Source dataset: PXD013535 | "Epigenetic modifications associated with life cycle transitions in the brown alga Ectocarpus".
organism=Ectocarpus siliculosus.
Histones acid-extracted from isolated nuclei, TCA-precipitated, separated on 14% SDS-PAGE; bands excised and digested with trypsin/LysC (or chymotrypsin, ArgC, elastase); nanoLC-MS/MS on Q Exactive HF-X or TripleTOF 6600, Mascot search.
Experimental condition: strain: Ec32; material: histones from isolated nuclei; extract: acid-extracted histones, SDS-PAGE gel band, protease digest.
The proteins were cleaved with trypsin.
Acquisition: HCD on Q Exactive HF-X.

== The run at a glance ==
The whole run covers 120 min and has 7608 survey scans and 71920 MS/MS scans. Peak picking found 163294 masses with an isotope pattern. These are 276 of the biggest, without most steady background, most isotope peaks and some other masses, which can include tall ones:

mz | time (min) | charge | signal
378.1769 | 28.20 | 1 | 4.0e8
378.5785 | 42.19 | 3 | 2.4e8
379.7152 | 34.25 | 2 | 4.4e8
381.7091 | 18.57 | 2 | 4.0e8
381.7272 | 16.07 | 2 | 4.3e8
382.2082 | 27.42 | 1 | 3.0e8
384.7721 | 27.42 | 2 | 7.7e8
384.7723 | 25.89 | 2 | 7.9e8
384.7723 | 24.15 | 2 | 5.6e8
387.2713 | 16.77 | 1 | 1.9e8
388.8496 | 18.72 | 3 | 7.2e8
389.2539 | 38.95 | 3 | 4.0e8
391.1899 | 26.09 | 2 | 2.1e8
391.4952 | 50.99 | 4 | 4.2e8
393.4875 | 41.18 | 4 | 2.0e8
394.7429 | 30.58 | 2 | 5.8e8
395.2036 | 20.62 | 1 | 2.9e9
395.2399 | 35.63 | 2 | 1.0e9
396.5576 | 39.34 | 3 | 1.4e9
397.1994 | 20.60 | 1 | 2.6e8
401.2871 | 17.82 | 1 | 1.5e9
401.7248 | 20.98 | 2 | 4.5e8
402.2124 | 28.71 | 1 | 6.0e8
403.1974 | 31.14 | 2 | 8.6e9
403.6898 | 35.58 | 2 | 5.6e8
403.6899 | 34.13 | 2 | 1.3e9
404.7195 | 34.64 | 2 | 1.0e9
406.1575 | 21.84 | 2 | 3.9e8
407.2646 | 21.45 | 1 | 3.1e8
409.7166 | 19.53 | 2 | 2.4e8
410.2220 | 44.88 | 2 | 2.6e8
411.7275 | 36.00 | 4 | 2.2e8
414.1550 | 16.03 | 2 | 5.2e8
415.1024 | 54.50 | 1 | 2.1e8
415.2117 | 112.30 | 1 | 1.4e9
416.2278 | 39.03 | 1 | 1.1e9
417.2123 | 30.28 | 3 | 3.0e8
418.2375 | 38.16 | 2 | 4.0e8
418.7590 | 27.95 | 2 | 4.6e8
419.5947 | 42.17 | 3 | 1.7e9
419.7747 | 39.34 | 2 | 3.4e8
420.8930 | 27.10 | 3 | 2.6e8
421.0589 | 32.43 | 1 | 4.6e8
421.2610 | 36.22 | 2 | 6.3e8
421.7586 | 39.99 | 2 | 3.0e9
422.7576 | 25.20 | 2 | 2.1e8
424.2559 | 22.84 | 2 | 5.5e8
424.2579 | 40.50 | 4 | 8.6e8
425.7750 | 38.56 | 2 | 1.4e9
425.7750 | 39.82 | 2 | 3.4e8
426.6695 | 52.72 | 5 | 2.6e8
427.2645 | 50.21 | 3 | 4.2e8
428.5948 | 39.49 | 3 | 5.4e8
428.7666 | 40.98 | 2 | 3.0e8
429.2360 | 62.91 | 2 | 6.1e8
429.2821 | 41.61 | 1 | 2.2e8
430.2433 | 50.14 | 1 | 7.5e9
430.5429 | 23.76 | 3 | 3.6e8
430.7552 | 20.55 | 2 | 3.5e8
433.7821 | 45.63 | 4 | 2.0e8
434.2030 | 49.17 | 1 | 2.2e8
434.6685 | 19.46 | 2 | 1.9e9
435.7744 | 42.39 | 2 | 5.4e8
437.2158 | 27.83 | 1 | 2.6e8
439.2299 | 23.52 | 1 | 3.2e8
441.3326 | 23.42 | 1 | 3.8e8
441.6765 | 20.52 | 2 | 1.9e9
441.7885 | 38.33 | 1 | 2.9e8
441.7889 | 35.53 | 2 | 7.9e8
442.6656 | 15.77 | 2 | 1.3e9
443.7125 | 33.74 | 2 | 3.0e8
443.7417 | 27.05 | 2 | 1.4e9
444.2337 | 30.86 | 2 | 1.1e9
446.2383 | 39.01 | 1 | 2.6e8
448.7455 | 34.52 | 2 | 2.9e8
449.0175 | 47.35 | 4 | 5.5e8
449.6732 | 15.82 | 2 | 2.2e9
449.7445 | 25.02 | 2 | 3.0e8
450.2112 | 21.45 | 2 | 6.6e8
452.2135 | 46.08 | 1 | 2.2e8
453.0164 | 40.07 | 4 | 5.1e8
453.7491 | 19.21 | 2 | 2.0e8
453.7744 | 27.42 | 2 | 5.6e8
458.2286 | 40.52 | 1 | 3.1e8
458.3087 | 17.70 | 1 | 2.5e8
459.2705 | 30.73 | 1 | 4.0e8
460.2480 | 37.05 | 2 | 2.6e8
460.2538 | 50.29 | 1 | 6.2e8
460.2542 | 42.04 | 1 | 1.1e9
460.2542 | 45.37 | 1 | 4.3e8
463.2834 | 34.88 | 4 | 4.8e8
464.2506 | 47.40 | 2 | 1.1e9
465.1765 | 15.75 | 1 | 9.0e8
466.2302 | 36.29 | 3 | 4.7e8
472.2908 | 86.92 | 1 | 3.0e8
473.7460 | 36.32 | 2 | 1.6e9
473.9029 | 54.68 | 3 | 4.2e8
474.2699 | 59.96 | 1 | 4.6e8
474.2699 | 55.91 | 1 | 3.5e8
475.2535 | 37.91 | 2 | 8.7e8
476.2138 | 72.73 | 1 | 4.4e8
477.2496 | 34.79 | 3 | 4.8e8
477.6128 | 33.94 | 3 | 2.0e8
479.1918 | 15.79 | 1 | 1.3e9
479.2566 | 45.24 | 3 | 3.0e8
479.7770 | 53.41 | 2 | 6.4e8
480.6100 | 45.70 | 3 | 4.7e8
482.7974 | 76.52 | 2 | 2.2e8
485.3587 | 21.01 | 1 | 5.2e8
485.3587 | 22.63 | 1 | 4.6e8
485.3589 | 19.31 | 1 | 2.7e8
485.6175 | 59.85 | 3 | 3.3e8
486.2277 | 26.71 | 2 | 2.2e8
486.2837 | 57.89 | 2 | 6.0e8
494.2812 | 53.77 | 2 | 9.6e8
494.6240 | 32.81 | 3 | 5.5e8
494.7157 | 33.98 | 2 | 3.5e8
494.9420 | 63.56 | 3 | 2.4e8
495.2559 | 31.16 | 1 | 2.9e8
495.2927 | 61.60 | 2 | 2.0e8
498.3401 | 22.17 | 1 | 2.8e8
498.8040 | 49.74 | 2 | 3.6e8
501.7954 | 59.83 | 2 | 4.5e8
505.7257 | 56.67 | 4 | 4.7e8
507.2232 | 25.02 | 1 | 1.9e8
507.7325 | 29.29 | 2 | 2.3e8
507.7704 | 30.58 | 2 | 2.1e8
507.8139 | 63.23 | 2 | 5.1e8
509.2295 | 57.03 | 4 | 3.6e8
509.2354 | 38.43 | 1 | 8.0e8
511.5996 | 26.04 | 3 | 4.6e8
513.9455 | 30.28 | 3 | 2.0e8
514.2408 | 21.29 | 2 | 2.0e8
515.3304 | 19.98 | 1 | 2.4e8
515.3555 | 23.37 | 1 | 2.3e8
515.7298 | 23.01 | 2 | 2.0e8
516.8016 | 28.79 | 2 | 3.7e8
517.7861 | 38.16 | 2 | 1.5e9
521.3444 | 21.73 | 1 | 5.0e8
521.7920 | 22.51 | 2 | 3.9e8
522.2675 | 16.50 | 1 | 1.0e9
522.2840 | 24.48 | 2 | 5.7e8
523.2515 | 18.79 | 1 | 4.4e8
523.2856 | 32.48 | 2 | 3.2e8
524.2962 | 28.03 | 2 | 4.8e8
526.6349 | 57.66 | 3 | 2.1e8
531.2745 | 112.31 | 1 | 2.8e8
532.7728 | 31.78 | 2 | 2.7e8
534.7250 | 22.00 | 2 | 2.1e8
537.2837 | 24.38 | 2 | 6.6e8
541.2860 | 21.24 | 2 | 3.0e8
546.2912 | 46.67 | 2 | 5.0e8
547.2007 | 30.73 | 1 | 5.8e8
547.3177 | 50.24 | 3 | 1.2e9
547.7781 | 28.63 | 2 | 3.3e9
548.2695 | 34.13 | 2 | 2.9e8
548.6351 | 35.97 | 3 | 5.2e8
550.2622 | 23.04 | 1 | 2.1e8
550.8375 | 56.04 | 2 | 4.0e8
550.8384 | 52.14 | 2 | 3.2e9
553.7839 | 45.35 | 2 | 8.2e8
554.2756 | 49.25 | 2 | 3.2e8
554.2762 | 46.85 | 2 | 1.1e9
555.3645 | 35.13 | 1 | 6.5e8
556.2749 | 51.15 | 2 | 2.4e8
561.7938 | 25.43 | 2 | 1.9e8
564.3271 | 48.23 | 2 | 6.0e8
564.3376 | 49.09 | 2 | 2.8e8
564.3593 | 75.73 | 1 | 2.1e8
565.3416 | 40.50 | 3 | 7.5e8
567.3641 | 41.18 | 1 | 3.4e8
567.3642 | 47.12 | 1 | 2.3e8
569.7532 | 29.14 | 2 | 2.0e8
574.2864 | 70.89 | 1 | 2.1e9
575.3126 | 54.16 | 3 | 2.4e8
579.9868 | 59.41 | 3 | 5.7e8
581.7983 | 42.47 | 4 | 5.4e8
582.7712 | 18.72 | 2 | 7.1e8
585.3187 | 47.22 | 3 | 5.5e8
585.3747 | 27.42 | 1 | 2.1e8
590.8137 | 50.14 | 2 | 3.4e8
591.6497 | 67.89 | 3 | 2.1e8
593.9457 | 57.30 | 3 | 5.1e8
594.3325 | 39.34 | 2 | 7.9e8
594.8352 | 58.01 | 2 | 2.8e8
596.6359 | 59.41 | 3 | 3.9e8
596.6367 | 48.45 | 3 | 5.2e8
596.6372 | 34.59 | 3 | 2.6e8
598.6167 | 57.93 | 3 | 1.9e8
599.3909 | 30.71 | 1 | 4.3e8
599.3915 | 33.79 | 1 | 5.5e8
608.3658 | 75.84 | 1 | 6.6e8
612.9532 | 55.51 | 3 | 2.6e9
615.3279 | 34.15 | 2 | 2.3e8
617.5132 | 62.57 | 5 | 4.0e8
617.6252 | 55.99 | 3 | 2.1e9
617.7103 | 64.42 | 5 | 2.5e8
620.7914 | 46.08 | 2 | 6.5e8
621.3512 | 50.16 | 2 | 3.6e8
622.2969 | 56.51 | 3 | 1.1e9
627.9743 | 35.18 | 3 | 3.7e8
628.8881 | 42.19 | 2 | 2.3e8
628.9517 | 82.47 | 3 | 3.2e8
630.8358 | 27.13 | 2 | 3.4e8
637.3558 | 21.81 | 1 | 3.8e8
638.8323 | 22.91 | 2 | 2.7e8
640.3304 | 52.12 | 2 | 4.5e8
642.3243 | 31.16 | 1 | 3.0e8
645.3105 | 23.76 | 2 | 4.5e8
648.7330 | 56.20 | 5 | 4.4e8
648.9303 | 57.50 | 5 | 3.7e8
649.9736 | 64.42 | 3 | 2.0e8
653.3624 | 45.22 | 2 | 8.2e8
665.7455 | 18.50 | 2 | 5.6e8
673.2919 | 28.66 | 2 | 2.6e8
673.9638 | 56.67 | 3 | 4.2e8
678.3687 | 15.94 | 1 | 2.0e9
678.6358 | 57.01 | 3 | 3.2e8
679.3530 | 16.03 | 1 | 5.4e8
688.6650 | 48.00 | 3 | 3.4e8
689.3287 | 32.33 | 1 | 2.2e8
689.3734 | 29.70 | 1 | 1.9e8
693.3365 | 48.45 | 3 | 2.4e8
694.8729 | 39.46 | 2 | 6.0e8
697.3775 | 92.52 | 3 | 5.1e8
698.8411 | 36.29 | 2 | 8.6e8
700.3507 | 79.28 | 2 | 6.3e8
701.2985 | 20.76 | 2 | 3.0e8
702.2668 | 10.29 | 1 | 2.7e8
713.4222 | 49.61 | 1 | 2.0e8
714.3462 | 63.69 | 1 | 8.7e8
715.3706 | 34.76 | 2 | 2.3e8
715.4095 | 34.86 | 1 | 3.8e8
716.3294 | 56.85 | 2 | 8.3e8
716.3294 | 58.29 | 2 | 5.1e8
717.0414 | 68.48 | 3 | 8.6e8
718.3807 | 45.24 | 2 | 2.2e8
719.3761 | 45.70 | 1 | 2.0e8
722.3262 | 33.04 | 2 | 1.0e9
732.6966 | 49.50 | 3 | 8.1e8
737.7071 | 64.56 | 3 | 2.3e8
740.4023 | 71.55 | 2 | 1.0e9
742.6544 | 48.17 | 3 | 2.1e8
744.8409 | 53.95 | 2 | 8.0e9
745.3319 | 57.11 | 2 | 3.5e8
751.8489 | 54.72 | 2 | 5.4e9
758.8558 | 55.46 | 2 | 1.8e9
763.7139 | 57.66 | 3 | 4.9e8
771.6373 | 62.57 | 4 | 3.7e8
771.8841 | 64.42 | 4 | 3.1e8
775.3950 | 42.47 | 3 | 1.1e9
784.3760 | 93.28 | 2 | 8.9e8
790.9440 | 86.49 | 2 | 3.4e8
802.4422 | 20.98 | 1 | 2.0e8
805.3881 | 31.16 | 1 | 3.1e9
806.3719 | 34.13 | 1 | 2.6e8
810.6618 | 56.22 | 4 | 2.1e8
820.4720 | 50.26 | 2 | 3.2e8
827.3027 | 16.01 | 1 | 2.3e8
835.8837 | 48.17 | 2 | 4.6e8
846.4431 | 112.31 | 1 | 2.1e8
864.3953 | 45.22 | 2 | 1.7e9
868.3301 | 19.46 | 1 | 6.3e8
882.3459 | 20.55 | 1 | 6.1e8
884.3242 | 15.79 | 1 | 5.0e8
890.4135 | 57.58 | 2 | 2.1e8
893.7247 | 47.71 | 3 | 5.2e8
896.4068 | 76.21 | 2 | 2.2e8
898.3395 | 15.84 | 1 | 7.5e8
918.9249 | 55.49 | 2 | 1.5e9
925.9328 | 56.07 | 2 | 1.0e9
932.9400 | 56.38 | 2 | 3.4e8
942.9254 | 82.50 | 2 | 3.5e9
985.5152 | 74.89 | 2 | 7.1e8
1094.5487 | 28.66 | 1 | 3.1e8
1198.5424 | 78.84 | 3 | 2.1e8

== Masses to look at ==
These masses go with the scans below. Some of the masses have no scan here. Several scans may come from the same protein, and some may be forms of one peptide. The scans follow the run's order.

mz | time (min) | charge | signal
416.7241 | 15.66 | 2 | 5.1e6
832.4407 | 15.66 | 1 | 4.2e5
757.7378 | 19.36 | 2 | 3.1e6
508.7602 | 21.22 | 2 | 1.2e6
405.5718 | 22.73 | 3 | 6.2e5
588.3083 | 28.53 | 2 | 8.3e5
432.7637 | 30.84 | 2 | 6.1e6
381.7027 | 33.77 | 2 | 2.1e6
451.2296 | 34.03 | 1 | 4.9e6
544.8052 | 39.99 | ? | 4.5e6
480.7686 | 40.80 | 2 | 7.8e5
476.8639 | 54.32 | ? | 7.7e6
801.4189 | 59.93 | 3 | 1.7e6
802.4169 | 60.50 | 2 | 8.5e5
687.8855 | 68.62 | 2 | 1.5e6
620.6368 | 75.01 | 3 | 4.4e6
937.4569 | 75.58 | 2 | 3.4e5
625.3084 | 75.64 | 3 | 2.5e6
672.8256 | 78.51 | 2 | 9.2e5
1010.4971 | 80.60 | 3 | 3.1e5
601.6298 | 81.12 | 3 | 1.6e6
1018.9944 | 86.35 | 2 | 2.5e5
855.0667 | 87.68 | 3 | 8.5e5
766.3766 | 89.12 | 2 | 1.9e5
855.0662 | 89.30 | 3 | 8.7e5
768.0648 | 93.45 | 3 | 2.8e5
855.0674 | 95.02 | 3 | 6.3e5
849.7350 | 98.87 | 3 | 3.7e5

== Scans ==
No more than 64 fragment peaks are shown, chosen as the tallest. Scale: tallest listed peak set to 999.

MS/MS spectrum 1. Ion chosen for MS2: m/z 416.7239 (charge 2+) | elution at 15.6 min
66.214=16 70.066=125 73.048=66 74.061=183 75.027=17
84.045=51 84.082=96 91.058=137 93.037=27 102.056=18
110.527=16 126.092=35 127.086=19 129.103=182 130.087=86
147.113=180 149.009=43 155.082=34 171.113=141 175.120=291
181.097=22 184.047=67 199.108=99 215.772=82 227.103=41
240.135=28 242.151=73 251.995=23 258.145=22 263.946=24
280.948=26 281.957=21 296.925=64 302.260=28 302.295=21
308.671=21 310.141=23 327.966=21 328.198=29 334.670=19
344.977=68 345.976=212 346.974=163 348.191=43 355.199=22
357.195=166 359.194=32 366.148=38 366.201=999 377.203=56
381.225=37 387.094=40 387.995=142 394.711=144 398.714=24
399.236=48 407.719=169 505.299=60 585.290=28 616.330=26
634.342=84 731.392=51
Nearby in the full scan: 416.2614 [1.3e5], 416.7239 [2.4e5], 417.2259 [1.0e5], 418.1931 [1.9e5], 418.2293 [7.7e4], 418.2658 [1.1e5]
Assignments: [(147.113, "y1"), (377.203, "y3"), (505.299, "y4"), (634.342, "y5"), (731.392, "y6"), (366.201, "y6 2+"), (199.108, "b2"), (129.103, "y1-H2O"), (130.087, "y1-NH3"), (258.145, "y2-H2O"), (359.194, "y3-H2O"), (616.330, "y5-H2O"), (308.671, "y5-H2O 2+"), (357.195, "y6-H2O 2+"), (181.097, "b2-H2O"), (310.141, "b3-H2O"), (334.670, "b6-H2O 2+"), (74.061, "a1"), (171.113, "a2"), (407.719, "prec-H2O 2+"), (227.103, "internal-PE"), (355.199, "internal-PEK"), (585.290, "internal-PEKTE"), (70.066, "imm P"), (84.045, "imm E-H2O"), (84.082, "imm K-NH3"), (102.056, "imm E")]
Sequence: TPEKTEK
Confidence: firm

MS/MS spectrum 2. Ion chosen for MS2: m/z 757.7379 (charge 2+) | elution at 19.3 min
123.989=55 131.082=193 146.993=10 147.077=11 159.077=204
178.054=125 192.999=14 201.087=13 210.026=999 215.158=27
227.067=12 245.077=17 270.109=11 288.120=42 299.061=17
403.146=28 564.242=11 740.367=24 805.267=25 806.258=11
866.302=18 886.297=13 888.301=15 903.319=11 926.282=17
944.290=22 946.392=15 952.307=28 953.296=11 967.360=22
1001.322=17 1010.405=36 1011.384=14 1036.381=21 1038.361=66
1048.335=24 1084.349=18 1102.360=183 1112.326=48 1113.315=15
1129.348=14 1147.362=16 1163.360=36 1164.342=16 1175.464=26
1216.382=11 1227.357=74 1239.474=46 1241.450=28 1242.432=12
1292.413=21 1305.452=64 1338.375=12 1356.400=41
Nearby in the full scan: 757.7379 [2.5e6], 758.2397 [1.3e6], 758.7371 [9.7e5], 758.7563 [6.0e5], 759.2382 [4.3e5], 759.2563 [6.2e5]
Assignments: no assignments
Sequence: no reliable match

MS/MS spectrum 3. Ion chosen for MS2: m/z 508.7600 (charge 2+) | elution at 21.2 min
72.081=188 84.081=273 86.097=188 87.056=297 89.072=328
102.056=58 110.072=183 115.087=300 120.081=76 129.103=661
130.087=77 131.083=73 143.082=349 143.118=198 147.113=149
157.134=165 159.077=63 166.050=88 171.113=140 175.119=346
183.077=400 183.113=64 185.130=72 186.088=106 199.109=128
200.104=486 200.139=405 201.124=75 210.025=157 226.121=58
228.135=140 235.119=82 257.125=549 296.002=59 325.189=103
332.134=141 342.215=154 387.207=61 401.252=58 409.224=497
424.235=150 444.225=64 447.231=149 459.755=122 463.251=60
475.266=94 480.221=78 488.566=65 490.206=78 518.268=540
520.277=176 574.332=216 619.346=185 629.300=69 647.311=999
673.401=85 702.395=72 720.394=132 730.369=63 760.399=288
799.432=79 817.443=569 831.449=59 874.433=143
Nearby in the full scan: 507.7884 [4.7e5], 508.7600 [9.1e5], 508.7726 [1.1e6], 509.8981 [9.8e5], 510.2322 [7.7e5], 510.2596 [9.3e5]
Assignments: [(175.119, "y1"), (447.231, "y4"), (518.268, "y5"), (647.311, "y6"), (760.399, "y7"), (874.433, "y8"), (143.082, "b2"), (257.125, "b3"), (629.300, "y6-H2O"), (115.087, "a2"), (86.097, "imm L/I"), (87.056, "imm N"), (102.056, "imm E")]
Sequence: AANIEANSAR
Confidence: firm

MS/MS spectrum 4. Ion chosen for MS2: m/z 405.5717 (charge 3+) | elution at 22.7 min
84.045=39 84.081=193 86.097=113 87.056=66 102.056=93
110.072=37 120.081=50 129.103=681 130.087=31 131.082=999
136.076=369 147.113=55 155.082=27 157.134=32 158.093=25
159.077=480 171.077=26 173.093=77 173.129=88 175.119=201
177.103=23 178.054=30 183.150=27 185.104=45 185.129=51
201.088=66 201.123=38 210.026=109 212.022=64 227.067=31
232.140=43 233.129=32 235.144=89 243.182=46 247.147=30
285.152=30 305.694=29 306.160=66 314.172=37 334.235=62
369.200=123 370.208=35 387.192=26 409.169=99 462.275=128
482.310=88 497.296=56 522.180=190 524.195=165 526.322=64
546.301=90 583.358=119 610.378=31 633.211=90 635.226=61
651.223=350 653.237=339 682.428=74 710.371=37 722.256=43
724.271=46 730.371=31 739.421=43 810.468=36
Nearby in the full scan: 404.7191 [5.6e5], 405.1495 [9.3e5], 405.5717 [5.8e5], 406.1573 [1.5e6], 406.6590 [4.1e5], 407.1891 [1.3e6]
Assignments: [(175.119, "y1"), (232.140, "y2"), (369.200, "y3"), (185.104, "y3 2+"), (497.296, "y4"), (610.378, "y5"), (305.694, "y5 2+"), (739.421, "y6"), (462.275, "y8 2+"), (526.322, "y9 2+"), (158.093, "y1-NH3"), (84.045, "imm E-H2O"), (84.081, "imm K-NH3"), (86.097, "imm L/I"), (102.056, "imm E"), (110.072, "imm H"), (136.076, "imm Y")]
Sequence: YKLAELKHGR
Confidence: firm

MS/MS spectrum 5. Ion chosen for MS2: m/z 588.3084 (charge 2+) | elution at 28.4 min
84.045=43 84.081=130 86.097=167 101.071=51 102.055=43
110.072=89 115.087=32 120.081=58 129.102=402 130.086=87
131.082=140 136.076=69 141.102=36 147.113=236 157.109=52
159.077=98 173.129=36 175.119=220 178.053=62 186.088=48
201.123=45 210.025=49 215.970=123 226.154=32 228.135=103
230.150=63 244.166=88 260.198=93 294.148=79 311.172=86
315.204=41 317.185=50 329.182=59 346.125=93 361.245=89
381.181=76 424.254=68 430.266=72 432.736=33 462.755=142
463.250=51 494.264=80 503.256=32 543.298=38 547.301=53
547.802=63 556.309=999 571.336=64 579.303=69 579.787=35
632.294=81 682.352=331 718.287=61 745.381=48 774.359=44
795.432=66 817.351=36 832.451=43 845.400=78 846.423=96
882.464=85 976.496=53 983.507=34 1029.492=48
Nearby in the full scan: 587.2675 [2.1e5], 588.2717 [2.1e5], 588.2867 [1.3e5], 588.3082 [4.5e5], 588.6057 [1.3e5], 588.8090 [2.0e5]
Assignments: [(147.113, "y1"), (294.148, "y2"), (381.181, "y3"), (494.264, "y4"), (682.352, "b6"), (795.432, "b7"), (882.464, "b8"), (1029.492, "b9"), (129.102, "y1-H2O"), (130.086, "y1-NH3"), (230.150, "y2-CH4SO"), (430.266, "y4-CH4SO"), (432.736, "b8-H2O 2+"), (556.309, "prec-CH4SO 2+"), (579.303, "prec-H2O 2+"), (579.787, "prec-NH3 2+"), (84.045, "imm E-H2O"), (84.081, "imm K-NH3"), (86.097, "imm L/I"), (102.055, "imm E")]
Sequence: RIPEADISM[Oxidation]K
Confidence: good

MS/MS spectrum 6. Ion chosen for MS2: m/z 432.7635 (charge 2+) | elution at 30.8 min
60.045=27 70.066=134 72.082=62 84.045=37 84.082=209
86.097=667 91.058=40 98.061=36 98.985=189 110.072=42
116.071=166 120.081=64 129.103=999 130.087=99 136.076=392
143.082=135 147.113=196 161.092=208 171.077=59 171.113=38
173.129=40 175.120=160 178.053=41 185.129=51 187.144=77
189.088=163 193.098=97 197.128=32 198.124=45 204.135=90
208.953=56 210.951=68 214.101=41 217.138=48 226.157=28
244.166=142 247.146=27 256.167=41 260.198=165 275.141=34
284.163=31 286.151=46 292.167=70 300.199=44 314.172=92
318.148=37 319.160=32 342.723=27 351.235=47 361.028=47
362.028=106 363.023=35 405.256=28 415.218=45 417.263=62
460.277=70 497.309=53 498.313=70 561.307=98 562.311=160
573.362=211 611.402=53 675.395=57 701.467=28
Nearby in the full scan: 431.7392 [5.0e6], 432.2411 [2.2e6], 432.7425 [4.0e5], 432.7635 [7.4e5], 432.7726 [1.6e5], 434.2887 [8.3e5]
Relative to scan 4, this peptide measures about 350.18 Da lighter. Shifted by that mass, divided by the ion's charge: scan 4's y4 to 147.113 (y1 here), y5 to 260.198 (y2 here), y9 2+ to 351.235 (y6 2+ here).
Assignments: [(147.113, "y1"), (260.198, "y2"), (460.277, "y4"), (573.362, "y5"), (351.235, "y6 2+"), (292.167, "b2"), (129.103, "y1-H2O"), (130.087, "y1-NH3"), (342.723, "y6-NH3 2+"), (275.141, "b2-NH3"), (314.172, "internal-LAE"), (84.045, "imm E-H2O"), (84.082, "imm K-NH3"), (86.097, "imm L/I"), (136.076, "imm Y")]
Sequence: YKLAELK
Confidence: fair

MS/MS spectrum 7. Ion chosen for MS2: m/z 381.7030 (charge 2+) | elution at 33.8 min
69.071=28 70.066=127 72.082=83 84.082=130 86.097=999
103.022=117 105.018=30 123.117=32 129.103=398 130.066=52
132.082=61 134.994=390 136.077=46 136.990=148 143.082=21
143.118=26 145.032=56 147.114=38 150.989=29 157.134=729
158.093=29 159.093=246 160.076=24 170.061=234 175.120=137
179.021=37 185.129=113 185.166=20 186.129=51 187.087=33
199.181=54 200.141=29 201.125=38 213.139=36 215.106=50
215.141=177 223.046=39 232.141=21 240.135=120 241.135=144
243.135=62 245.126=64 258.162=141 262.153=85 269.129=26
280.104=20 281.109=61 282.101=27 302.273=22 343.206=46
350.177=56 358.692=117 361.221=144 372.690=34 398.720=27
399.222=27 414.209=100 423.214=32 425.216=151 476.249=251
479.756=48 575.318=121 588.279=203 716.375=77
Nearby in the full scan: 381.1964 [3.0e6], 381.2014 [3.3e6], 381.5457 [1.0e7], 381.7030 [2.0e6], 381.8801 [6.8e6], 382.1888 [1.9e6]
Assignments: no assignments
Sequence: none found

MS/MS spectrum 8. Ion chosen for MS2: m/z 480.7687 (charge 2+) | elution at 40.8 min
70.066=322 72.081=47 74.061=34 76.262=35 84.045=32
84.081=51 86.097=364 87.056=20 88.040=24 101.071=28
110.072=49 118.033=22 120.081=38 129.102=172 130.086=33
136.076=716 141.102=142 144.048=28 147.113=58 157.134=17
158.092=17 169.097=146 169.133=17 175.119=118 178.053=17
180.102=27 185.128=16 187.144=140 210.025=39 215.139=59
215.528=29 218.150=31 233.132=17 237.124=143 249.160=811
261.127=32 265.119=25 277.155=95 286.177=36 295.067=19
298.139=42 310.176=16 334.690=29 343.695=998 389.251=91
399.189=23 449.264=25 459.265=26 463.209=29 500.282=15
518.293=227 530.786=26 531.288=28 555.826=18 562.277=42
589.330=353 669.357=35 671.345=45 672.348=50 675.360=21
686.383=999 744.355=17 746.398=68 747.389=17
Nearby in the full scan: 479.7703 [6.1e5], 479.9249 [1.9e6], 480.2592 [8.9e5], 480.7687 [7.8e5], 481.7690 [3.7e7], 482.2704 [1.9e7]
Assignments: [(175.119, "y1"), (463.209, "y4"), (562.277, "y5"), (675.360, "y6"), (746.398, "y7"), (215.139, "b2"), (286.177, "b3"), (158.092, "y1-NH3"), (74.061, "a1"), (187.144, "a2"), (72.081, "imm V"), (86.097, "imm L/I")]
Sequence: TIAIVGC[Propionamide]GR
Confidence: tentative

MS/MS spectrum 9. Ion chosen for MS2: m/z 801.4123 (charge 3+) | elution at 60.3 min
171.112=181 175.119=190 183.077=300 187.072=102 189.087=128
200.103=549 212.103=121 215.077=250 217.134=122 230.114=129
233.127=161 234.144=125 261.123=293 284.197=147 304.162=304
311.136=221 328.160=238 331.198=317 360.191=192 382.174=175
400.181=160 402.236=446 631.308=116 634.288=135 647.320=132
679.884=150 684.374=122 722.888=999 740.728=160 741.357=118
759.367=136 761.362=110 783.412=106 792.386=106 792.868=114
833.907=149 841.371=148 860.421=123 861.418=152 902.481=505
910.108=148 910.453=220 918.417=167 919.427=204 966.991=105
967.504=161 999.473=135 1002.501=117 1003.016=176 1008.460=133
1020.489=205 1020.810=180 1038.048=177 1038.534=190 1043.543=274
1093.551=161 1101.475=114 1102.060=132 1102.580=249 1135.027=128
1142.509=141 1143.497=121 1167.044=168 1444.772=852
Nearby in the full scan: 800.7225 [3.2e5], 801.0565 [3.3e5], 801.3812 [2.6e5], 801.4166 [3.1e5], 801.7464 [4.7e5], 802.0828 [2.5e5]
Assignments: [(234.144, "y2"), (402.236, "y4"), (1444.772, "y13"), (722.888, "y13 2+"), (902.481, "y16 2+"), (966.991, "y17 2+"), (1038.048, "y19 2+"), (1102.060, "y20 2+"), (200.103, "b2"), (328.160, "b3"), (1093.551, "y20-NH3 2+"), (183.077, "b2-NH3"), (311.136, "b3-NH3"), (382.174, "b4-NH3"), (841.371, "b8-H2O"), (233.127, "internal-PY-CO"), (261.123, "internal-PY"), (360.191, "internal-PYV"), (400.181, "internal-QAAE")]
Sequence: AQQAAEPYVPPKLESYVEPASK
Confidence: good

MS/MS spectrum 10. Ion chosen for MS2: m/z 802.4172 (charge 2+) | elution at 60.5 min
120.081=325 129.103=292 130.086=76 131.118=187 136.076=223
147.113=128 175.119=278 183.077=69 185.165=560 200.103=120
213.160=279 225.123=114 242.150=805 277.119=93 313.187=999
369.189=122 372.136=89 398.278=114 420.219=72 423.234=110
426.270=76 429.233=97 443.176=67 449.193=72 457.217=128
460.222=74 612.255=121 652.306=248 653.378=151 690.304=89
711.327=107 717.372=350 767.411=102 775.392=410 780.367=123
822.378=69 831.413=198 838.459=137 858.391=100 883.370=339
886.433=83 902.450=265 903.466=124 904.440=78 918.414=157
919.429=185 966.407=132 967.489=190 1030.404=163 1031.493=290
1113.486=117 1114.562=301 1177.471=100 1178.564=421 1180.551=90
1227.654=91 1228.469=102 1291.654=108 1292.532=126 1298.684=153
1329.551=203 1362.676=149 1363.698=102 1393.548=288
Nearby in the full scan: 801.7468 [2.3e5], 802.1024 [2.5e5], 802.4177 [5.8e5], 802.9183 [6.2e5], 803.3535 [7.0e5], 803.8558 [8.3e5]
Assignments: [(175.119, "y1"), (717.372, "y6"), (831.413, "y7"), (902.450, "y8"), (1031.493, "y9"), (1178.564, "y10"), (1291.654, "y11"), (1362.676, "y12"), (242.150, "b2"), (313.187, "b3"), (426.270, "b4"), (767.411, "y7-CH4SO"), (1114.562, "y10-CH4SO"), (1227.654, "y11-CH4SO"), (1298.684, "y12-CH4SO"), (225.123, "b2-NH3"), (967.489, "b9-NH3"), (398.278, "a4"), (120.081, "imm F")]
Sequence: LQAIFEANPVM[Oxidation]QAR
Confidence: firm

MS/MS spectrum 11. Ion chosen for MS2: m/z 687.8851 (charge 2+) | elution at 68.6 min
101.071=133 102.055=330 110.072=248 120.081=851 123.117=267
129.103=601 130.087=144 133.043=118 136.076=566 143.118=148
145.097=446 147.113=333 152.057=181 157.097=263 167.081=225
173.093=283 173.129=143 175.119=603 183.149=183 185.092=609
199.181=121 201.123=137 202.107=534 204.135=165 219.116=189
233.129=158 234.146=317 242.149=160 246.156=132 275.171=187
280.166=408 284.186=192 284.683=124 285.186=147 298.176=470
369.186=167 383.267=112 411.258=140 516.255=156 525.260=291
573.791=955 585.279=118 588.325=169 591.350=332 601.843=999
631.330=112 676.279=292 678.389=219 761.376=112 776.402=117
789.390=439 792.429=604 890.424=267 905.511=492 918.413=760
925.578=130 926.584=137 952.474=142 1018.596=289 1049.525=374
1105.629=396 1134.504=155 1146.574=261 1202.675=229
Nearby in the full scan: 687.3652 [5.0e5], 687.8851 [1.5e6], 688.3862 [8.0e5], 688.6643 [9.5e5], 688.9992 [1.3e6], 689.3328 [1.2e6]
Assignments: [(147.113, "y1"), (234.146, "y2"), (591.350, "y5"), (678.389, "y6"), (792.429, "y7"), (905.511, "y8"), (1018.596, "y9"), (1105.629, "y10"), (1202.675, "y11"), (601.843, "y11 2+"), (173.093, "b2"), (129.103, "y1-H2O"), (130.087, "y1-NH3"), (145.097, "a2"), (242.149, "a3"), (280.166, "internal-PSL-H2O"), (298.176, "internal-PSL"), (411.258, "internal-PSLI"), (120.081, "imm F")]
Sequence: TAPSLINSPFLSK
Confidence: firm

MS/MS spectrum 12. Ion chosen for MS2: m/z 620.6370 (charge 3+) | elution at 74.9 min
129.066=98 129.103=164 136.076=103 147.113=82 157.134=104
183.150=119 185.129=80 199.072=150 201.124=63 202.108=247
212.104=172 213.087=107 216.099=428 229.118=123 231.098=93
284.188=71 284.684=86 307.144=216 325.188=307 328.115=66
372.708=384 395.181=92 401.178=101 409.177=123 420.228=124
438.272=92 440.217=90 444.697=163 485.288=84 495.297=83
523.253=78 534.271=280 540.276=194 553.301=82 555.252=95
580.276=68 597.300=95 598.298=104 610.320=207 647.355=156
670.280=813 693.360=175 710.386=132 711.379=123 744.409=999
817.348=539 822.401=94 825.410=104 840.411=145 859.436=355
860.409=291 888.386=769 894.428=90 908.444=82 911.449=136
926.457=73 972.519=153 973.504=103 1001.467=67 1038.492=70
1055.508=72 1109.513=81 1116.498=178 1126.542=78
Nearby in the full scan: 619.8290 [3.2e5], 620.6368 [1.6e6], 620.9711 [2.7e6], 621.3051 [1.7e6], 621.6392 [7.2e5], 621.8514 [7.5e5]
Assignments: [(147.113, "y1"), (307.144, "y2"), (420.228, "y3"), (534.271, "y4"), (647.355, "y5"), (744.409, "y6"), (372.708, "y6 2+"), (859.436, "y7"), (972.519, "y8"), (401.178, "b3"), (555.252, "b5"), (670.280, "b6"), (817.348, "b7"), (409.177, "b7 2+"), (888.386, "b8"), (444.697, "b8 2+"), (1001.467, "b9"), (1116.498, "b10"), (129.103, "y1-H2O"), (157.134, "internal-AL-CO"), (185.129, "internal-AL"), (201.124, "internal-LD-CO"), (213.087, "internal-DP"), (229.118, "internal-LD"), (325.188, "internal-PLN"), (438.272, "internal-PLNL"), (440.217, "internal-DPLN"), (598.298, "internal-PLNLC[Carbamidomethyl]")]
Sequence: DREPGDFALDPLNLC[Carbamidomethyl]K
Confidence: firm

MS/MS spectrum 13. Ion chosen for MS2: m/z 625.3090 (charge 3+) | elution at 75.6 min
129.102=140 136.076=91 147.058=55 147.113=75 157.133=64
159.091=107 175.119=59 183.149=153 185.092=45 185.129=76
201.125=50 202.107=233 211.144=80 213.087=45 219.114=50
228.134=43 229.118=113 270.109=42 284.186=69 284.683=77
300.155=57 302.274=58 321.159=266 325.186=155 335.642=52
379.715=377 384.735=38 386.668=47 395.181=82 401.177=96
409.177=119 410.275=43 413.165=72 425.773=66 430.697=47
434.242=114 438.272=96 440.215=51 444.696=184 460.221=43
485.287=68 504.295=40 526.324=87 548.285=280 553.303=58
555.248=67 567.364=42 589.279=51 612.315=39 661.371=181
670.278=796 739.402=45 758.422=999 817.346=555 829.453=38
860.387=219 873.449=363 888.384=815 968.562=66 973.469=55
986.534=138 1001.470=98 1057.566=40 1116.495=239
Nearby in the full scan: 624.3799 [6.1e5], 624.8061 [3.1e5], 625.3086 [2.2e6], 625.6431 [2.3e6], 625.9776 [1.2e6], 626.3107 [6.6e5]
Against scan 12, the neutral mass is about 14.02 Da heavier. Recurring here: scan 12's b6, b7, b7 2+, b8, b8 2+, b9, b10 and y1. Shifted by that mass: scan 12's y2 to 321.159, y3 to 434.242, y4 to 548.285, y5 to 661.371, y6 to 758.422.
Assignments: [(147.113, "y1"), (321.159, "y2"), (434.242, "y3"), (548.285, "y4"), (661.371, "y5"), (758.422, "y6"), (379.715, "y6 2+"), (873.449, "y7"), (986.534, "y8"), (1057.566, "y9"), (401.177, "b3"), (555.248, "b5"), (670.278, "b6"), (335.642, "b6 2+"), (817.346, "b7"), (409.177, "b7 2+"), (888.384, "b8"), (444.696, "b8 2+"), (1001.470, "b9"), (1116.495, "b10"), (129.102, "y1-H2O"), (860.387, "a8"), (973.469, "a9"), (157.133, "internal-AL-CO"), (183.149, "internal-PL-CO"), (185.092, "internal-DP-CO"), (185.129, "internal-AL"), (201.125, "internal-LD-CO"), (211.144, "internal-PL"), (213.087, "internal-DP"), (219.114, "internal-FA"), (228.134, "internal-LN"), (229.118, "internal-LD"), (270.109, "internal-PGD"), (300.155, "internal-ALD"), (325.186, "internal-PLN"), (438.272, "internal-PLNL"), (440.215, "internal-DPLN"), (612.315, "internal-PLNLC[Propionamide]")]
Sequence: DREPGDFALDPLNLC[Propionamide]K
Confidence: good

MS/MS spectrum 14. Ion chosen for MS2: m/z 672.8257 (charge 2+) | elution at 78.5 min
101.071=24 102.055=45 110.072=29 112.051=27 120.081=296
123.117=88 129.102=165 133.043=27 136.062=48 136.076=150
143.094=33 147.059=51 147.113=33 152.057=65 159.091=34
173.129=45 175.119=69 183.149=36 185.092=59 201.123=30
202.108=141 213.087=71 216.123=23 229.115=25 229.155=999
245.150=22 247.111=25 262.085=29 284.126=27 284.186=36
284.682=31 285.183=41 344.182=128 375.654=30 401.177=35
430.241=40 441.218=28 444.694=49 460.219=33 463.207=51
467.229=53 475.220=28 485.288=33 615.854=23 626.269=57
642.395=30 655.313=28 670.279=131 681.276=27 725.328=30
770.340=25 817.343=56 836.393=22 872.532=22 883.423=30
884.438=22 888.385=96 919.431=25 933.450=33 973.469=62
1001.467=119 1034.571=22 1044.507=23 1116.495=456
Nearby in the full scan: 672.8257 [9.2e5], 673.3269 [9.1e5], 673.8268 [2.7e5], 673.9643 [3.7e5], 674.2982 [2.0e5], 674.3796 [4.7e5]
Compared with scan 12, the neutral mass is about 515.25 Da lighter. Recurring here: that scan's b3, b6, b7, b8, b8 2+, b9 and b10. Moved by the same mass: that scan's y6 to 229.155 (y2 here), y7 to 344.182 (y3 here).
Assignments: [(229.155, "y2"), (344.182, "y3"), (401.177, "b3"), (670.279, "b6"), (817.343, "b7"), (888.385, "b8"), (444.694, "b8 2+"), (1001.467, "b9"), (1116.495, "b10"), (973.469, "a9"), (185.092, "internal-DP-CO"), (213.087, "internal-DP"), (284.126, "internal-EPG"), (102.055, "imm E"), (120.081, "imm F")]
Sequence: DREPGDFALDPL
Confidence: firm

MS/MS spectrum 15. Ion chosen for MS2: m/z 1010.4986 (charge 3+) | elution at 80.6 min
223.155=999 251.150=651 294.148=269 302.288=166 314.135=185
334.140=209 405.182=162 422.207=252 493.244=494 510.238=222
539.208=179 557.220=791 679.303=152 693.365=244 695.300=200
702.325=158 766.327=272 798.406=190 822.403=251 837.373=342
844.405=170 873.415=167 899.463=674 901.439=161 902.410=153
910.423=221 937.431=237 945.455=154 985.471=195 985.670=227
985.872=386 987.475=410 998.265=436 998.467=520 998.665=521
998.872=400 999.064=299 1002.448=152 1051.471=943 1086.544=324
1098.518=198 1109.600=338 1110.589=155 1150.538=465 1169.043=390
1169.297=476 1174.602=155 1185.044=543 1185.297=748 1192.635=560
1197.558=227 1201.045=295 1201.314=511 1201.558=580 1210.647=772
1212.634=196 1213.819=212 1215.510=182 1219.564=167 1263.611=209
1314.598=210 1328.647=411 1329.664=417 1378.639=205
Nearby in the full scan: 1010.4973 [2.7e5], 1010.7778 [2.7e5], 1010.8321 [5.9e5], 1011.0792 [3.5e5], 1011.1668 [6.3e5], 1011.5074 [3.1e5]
Assignments: [(294.148, "y2"), (422.207, "y3"), (493.244, "y4"), (693.365, "y6"), (822.403, "y7"), (937.431, "y8"), (1051.471, "y9"), (1150.538, "y10"), (910.423, "y16 2+"), (334.140, "b3"), (899.463, "b8"), (1109.600, "b10"), (1210.647, "b11"), (405.182, "y3-NH3"), (987.475, "y9-CH4SO"), (1086.544, "y10-CH4SO"), (1192.635, "b11-H2O"), (314.135, "internal-TPD"), (557.220, "internal-PDTQD")]
Sequence: ADFITLHTPLTPDTQDLVNDESIAQM[Oxidation]K
Confidence: firm

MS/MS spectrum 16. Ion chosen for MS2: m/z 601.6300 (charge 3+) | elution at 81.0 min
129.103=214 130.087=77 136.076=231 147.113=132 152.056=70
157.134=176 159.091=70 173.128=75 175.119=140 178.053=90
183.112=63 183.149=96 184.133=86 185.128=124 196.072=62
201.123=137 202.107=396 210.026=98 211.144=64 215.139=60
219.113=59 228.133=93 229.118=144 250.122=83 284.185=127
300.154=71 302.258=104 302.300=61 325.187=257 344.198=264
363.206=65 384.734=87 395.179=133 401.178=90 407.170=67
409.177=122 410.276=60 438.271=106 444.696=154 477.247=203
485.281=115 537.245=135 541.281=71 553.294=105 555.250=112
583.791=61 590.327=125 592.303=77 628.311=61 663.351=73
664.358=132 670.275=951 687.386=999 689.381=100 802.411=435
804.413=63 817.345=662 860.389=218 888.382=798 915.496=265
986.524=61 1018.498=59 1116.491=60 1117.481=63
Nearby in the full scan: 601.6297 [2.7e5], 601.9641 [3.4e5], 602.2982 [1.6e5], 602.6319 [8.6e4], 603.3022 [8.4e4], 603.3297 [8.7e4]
Against scan 12, the neutral mass is about 57.02 Da lighter. Recurring here: that scan's b5, b6, b7, b7 2+, b8, b8 2+, b10 and y1. Shifted by that mass: scan 12's y2 to 250.122, y3 to 363.206, y4 to 477.247, y5 to 590.327, y6 to 687.386.
Assignments: [(147.113, "y1"), (250.122, "y2"), (363.206, "y3"), (477.247, "y4"), (590.327, "y5"), (687.386, "y6"), (344.198, "y6 2+"), (802.411, "y7"), (915.496, "y8"), (986.524, "y9"), (401.178, "b3"), (555.250, "b5"), (670.275, "b6"), (817.345, "b7"), (409.177, "b7 2+"), (888.382, "b8"), (444.696, "b8 2+"), (1116.491, "b10"), (129.103, "y1-H2O"), (130.087, "y1-NH3"), (537.245, "b5-H2O"), (860.389, "a8"), (157.134, "internal-AL-CO"), (183.149, "internal-PL-CO"), (185.128, "internal-AL"), (201.123, "internal-LD-CO"), (211.144, "internal-PL"), (219.113, "internal-FA"), (228.133, "internal-LN"), (229.118, "internal-LD"), (300.154, "internal-ALD"), (325.187, "internal-PLN"), (438.271, "internal-PLNL"), (541.281, "internal-PLNLC")]
Sequence: DREPGDFALDPLNLCK
Confidence: firm

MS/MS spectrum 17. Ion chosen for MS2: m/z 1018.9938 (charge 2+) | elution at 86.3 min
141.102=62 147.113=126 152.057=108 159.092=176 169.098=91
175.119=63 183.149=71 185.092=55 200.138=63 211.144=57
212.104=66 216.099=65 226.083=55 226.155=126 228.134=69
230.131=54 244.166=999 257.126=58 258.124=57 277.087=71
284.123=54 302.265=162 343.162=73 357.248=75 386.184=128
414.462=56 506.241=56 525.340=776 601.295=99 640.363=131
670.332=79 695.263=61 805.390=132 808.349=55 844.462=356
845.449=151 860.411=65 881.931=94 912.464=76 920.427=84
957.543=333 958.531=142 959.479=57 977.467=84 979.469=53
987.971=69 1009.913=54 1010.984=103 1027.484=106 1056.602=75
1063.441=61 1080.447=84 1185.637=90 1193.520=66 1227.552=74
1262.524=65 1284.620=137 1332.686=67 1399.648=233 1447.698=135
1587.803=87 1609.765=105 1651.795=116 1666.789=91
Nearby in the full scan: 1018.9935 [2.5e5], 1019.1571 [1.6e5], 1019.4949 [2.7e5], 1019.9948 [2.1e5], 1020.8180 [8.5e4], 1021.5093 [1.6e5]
Assignments: [(147.113, "y1"), (244.166, "y2"), (357.248, "y3"), (525.340, "y5"), (640.363, "y6"), (844.462, "y8"), (957.543, "y9"), (1056.602, "y10"), (1185.637, "y11"), (1332.686, "y12"), (1447.698, "y13"), (1651.795, "y15"), (258.124, "b2"), (386.184, "b3"), (1080.447, "b9"), (1193.520, "b10"), (226.155, "y2-H2O"), (1587.803, "y15-CH4SO"), (881.931, "y16-NH3 2+"), (230.131, "a2"), (141.102, "internal-PA-CO"), (169.098, "internal-PA"), (183.149, "internal-LP-CO"), (211.144, "internal-LP"), (257.126, "internal-AQG"), (277.087, "internal-M[Oxidation]E"), (284.123, "internal-DPA"), (159.092, "imm W")]
Sequence: WAQGFDM[Oxidation]EVIGFDPALPK
Confidence: firm

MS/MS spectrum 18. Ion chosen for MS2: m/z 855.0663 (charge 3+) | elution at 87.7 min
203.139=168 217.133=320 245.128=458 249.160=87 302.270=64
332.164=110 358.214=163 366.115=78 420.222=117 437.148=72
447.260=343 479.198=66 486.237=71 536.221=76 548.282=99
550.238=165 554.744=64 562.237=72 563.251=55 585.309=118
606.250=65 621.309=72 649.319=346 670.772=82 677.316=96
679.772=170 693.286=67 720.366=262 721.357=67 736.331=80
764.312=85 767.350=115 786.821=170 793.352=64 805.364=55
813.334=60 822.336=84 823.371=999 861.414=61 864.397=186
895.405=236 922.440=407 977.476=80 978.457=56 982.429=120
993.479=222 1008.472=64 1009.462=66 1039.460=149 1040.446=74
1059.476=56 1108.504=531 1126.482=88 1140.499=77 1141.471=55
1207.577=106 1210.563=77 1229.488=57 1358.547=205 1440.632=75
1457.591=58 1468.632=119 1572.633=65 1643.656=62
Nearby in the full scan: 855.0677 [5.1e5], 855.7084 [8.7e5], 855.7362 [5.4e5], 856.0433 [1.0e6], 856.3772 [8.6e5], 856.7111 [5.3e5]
Assignments: [(203.139, "y2"), (447.260, "y4"), (861.414, "y8"), (1210.563, "y11"), (479.198, "b4"), (550.238, "b5"), (736.331, "b7"), (793.352, "b8"), (864.397, "b9"), (977.476, "b10"), (1468.632, "y13-NH3")]
Sequence: LAMM[Dioxidation]AVSGALTQM[Oxidation]AMFGHGYPFLA
Confidence: speculative
Next best: LAM[Dioxidation]MAVSGALTQM[Oxidation]AMFGHGYPFLA [speculative]

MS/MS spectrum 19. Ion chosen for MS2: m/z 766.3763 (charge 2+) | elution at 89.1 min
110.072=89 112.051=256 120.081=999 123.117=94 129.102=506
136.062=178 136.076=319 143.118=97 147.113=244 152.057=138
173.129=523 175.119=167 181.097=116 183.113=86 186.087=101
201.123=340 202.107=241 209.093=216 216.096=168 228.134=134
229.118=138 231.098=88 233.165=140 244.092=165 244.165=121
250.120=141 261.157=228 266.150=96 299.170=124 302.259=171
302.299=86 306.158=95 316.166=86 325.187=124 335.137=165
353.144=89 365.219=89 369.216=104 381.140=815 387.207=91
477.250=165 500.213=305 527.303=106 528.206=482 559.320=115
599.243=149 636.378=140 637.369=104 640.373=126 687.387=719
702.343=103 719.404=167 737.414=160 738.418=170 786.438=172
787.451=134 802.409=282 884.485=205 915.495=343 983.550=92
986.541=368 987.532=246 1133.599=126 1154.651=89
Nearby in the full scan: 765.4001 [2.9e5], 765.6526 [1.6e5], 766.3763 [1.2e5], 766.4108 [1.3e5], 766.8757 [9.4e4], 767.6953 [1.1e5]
Compared with scan 16, this peptide measures about 271.13 Da lighter. Recurring here: scan 16's y1, y2, y4, y6, y7, y8 and y9.
Assignments: [(147.113, "y1"), (250.120, "y2"), (477.250, "y4"), (687.387, "y6"), (802.409, "y7"), (915.495, "y8"), (986.541, "y9"), (1133.599, "y10"), (129.102, "y1-H2O"), (209.093, "b2-H2O"), (381.140, "b4-H2O"), (528.206, "b5-H2O"), (599.243, "b6-H2O"), (325.187, "internal-PLN"), (120.081, "imm F")]
Sequence: EPGDFALDPLNLCK
Confidence: firm

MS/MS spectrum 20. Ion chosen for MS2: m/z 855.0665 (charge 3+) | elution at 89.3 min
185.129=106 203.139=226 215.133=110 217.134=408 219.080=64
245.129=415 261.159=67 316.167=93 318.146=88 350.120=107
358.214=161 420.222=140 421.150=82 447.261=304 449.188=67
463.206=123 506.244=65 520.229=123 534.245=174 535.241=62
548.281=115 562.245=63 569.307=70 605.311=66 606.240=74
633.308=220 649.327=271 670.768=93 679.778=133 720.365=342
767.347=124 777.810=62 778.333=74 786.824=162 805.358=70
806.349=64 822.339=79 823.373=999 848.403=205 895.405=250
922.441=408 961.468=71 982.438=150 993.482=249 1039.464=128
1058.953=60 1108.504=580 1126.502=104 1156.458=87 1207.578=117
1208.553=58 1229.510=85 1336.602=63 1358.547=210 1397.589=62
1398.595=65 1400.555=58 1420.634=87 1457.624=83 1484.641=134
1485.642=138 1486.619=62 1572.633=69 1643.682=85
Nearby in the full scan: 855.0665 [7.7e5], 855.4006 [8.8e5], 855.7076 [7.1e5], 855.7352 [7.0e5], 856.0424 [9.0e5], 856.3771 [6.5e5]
Assignments: [(203.139, "y2"), (447.261, "y4"), (922.441, "y17 2+"), (185.129, "b2"), (316.167, "b3"), (463.206, "b4"), (534.245, "b5"), (633.308, "b6"), (848.403, "b9"), (961.468, "b10"), (1058.953, "b20 2+"), (1484.641, "y13-NH3"), (506.244, "a5"), (605.311, "a6"), (318.146, "internal-M[Oxidation]AV"), (350.120, "internal-AMM[Oxidation]"), (358.214, "internal-PFL"), (449.188, "internal-MM[Oxidation]AV"), (1485.642, "y13-NH3 13C")]
Sequence: LAMM[Oxidation]AVSGALTQMAM[Dioxidation]FGHGYPFLA
Confidence: speculative
Next best: LAMM[Oxidation]AVSGALTQM[Dioxidation]AMFGHGYPFLA [speculative]

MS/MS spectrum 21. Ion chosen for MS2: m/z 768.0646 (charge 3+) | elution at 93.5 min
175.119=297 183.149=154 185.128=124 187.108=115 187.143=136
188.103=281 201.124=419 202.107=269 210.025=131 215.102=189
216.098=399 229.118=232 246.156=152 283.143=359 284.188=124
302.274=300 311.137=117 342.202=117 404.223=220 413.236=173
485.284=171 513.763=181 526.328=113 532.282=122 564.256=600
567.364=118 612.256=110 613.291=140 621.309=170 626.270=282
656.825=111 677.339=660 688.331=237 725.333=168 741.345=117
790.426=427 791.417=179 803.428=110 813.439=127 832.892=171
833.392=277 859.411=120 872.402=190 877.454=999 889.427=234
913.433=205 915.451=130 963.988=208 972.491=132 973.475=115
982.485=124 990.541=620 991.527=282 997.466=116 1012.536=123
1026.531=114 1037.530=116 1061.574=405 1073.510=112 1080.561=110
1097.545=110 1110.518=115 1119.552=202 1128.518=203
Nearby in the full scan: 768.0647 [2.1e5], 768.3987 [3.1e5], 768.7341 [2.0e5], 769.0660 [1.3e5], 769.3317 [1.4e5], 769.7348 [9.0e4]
Assignments: [(175.119, "y1"), (246.156, "y2"), (404.223, "y4"), (564.256, "y5"), (677.339, "y6"), (790.426, "y7"), (877.454, "y8"), (990.541, "y9"), (1061.574, "y10"), (216.098, "b2"), (741.345, "b8"), (1128.518, "b12"), (1110.518, "b12-H2O"), (188.103, "a2")]
Sequence: NTPGGNTVSTAQLAISLLC[Carbamidomethyl]SAAR
Confidence: firm

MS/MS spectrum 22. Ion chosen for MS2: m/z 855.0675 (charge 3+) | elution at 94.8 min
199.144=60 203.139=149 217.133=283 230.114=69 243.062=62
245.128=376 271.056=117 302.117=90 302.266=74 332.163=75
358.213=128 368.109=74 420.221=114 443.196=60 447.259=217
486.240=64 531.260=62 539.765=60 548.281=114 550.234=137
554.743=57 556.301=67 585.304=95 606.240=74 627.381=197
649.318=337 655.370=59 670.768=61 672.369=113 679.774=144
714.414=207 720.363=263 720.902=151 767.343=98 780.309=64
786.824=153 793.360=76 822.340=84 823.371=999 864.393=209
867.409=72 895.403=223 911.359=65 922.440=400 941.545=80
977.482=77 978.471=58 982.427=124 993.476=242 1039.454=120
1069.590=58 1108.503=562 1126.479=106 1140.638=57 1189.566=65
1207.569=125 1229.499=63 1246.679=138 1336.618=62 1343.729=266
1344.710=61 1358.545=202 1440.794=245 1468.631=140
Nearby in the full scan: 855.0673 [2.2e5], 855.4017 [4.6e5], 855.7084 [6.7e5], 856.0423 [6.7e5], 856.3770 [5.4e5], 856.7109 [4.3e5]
Assignments: [(203.139, "y2"), (447.259, "y4"), (1108.503, "y21 2+"), (550.234, "b5"), (793.360, "b8"), (864.393, "b9"), (977.482, "b10"), (1468.631, "y13-NH3"), (1189.566, "b12-NH3")]
Sequence: LAM[Dioxidation]MAVSGALTQMAM[Oxidation]FGHGYPFLA
Confidence: speculative
Next best: LAMM[Dioxidation]AVSGALTQMAM[Oxidation]FGHGYPFLA [speculative]; LAM[Dioxidation]MAVSGALTQM[Oxidation]AMFGHGYPFLA [speculative]

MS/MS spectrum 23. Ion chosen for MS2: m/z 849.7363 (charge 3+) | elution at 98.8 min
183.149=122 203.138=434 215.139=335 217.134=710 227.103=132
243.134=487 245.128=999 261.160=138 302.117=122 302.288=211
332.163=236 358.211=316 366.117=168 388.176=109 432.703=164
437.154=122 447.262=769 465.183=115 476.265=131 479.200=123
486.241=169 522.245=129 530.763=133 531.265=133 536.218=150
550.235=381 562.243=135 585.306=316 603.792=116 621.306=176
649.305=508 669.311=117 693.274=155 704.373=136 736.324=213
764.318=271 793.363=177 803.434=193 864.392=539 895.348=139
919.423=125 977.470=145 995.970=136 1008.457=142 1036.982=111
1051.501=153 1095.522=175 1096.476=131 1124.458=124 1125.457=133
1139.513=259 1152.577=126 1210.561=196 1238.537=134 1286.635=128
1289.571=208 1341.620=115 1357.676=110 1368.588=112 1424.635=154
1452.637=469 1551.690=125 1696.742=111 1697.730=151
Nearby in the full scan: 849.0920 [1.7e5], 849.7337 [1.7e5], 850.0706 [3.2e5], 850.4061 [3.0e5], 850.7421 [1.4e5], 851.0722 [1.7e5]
Assignments: [(203.138, "y2"), (447.262, "y4"), (1139.513, "y10"), (1210.561, "y11"), (1341.620, "y12"), (332.163, "b3"), (479.200, "b4"), (550.235, "b5"), (649.305, "b6"), (736.324, "b7"), (793.363, "b8"), (864.392, "b9"), (977.470, "b10"), (1452.637, "y13-NH3"), (585.306, "b6-CH4SO"), (621.306, "a6"), (358.211, "internal-PFL"), (366.117, "internal-AM[Oxidation]M[Oxidation]"), (437.154, "internal-AM[Oxidation]M[Oxidation]A"), (465.183, "internal-M[Oxidation]M[Oxidation]AV")]
Sequence: LAM[Oxidation]M[Oxidation]AVSGALTQMAMFGHGYPFLA
Confidence: firm

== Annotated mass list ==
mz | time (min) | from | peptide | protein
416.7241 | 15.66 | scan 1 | TPEKTEK | LHCP30
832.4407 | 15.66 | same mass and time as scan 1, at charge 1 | TPEKTEK | LHCP30
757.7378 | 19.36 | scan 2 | unknown | -
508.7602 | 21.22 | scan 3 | AANIEANSAR | PGDH
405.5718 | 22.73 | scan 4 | YKLAELKHGR | LHCP30
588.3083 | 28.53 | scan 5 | RIPEADISM[Oxidation]K | PGDH
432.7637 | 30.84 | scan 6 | YKLAELK (uncertain) | LHCP30, if the peptide is right
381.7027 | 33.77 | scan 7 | unknown | -
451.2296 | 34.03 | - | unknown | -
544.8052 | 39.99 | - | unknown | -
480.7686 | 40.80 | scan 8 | TIAIVGC[Propionamide]GR (only a guess) | PGDH, if the peptide is right
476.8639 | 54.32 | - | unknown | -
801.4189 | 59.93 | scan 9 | AQQAAEPYVPPKLESYVEPASK | PFtsY
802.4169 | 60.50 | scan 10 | LQAIFEANPVM[Oxidation]QAR | PFtsY
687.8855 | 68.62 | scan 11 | TAPSLINSPFLSK | PGDH
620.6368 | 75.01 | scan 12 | DREPGDFALDPLNLC[Carbamidomethyl]K | LHCP30
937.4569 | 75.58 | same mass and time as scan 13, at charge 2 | DREPGDFALDPLNLC[Propionamide]K | LHCP30
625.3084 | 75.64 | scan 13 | DREPGDFALDPLNLC[Propionamide]K | LHCP30
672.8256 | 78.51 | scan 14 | DREPGDFALDPL | LHCP30
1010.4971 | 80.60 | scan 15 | ADFITLHTPLTPDTQDLVNDESIAQM[Oxidation]K | PGDH
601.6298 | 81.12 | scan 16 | DREPGDFALDPLNLCK | LHCP30
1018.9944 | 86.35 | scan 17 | WAQGFDM[Oxidation]EVIGFDPALPK | PGDH
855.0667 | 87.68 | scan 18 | LAMM[Dioxidation]AVSGALTQM[Oxidation]AMFGHGYPFLA (only a guess) | LHCP30, if the peptide is right
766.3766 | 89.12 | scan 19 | EPGDFALDPLNLCK | LHCP30
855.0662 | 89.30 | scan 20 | LAMM[Oxidation]AVSGALTQMAM[Dioxidation]FGHGYPFLA (only a guess) | LHCP30, if the peptide is right
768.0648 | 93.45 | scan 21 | NTPGGNTVSTAQLAISLLC[Carbamidomethyl]SAAR | PGDH
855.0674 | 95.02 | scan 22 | LAM[Dioxidation]MAVSGALTQMAM[Oxidation]FGHGYPFLA (only a guess) | LHCP30, if the peptide is right
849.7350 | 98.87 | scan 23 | LAM[Oxidation]M[Oxidation]AVSGALTQMAMFGHGYPFLA | LHCP30

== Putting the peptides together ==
- Scans 1, 4, 12, 13, 14, 16, 19 and 23: 6 peptides of Light harvesting complex protein (LHCP30, D7FQJ9). These scans cover residues 147-203 of its 203 residues. Scans 6, 18, 20 and 22 may belong here too.
- Scans 3, 5, 11, 15, 17 and 21: 6 peptides of D-3-phosphoglycerate dehydrogenase (PGDH, D7FJJ0). These scans cover residues 173-205, 239-256, 276-302, 441-450 and 470-482 of its 623 residues. Scan 8 may belong here too.
- Scans 9 and 10: 2 peptides of PFtsY, plastid signal recognition particle receptor (PFtsY, D7FVJ7). These scans cover residues 461-474 and 482-503 of its 522 residues.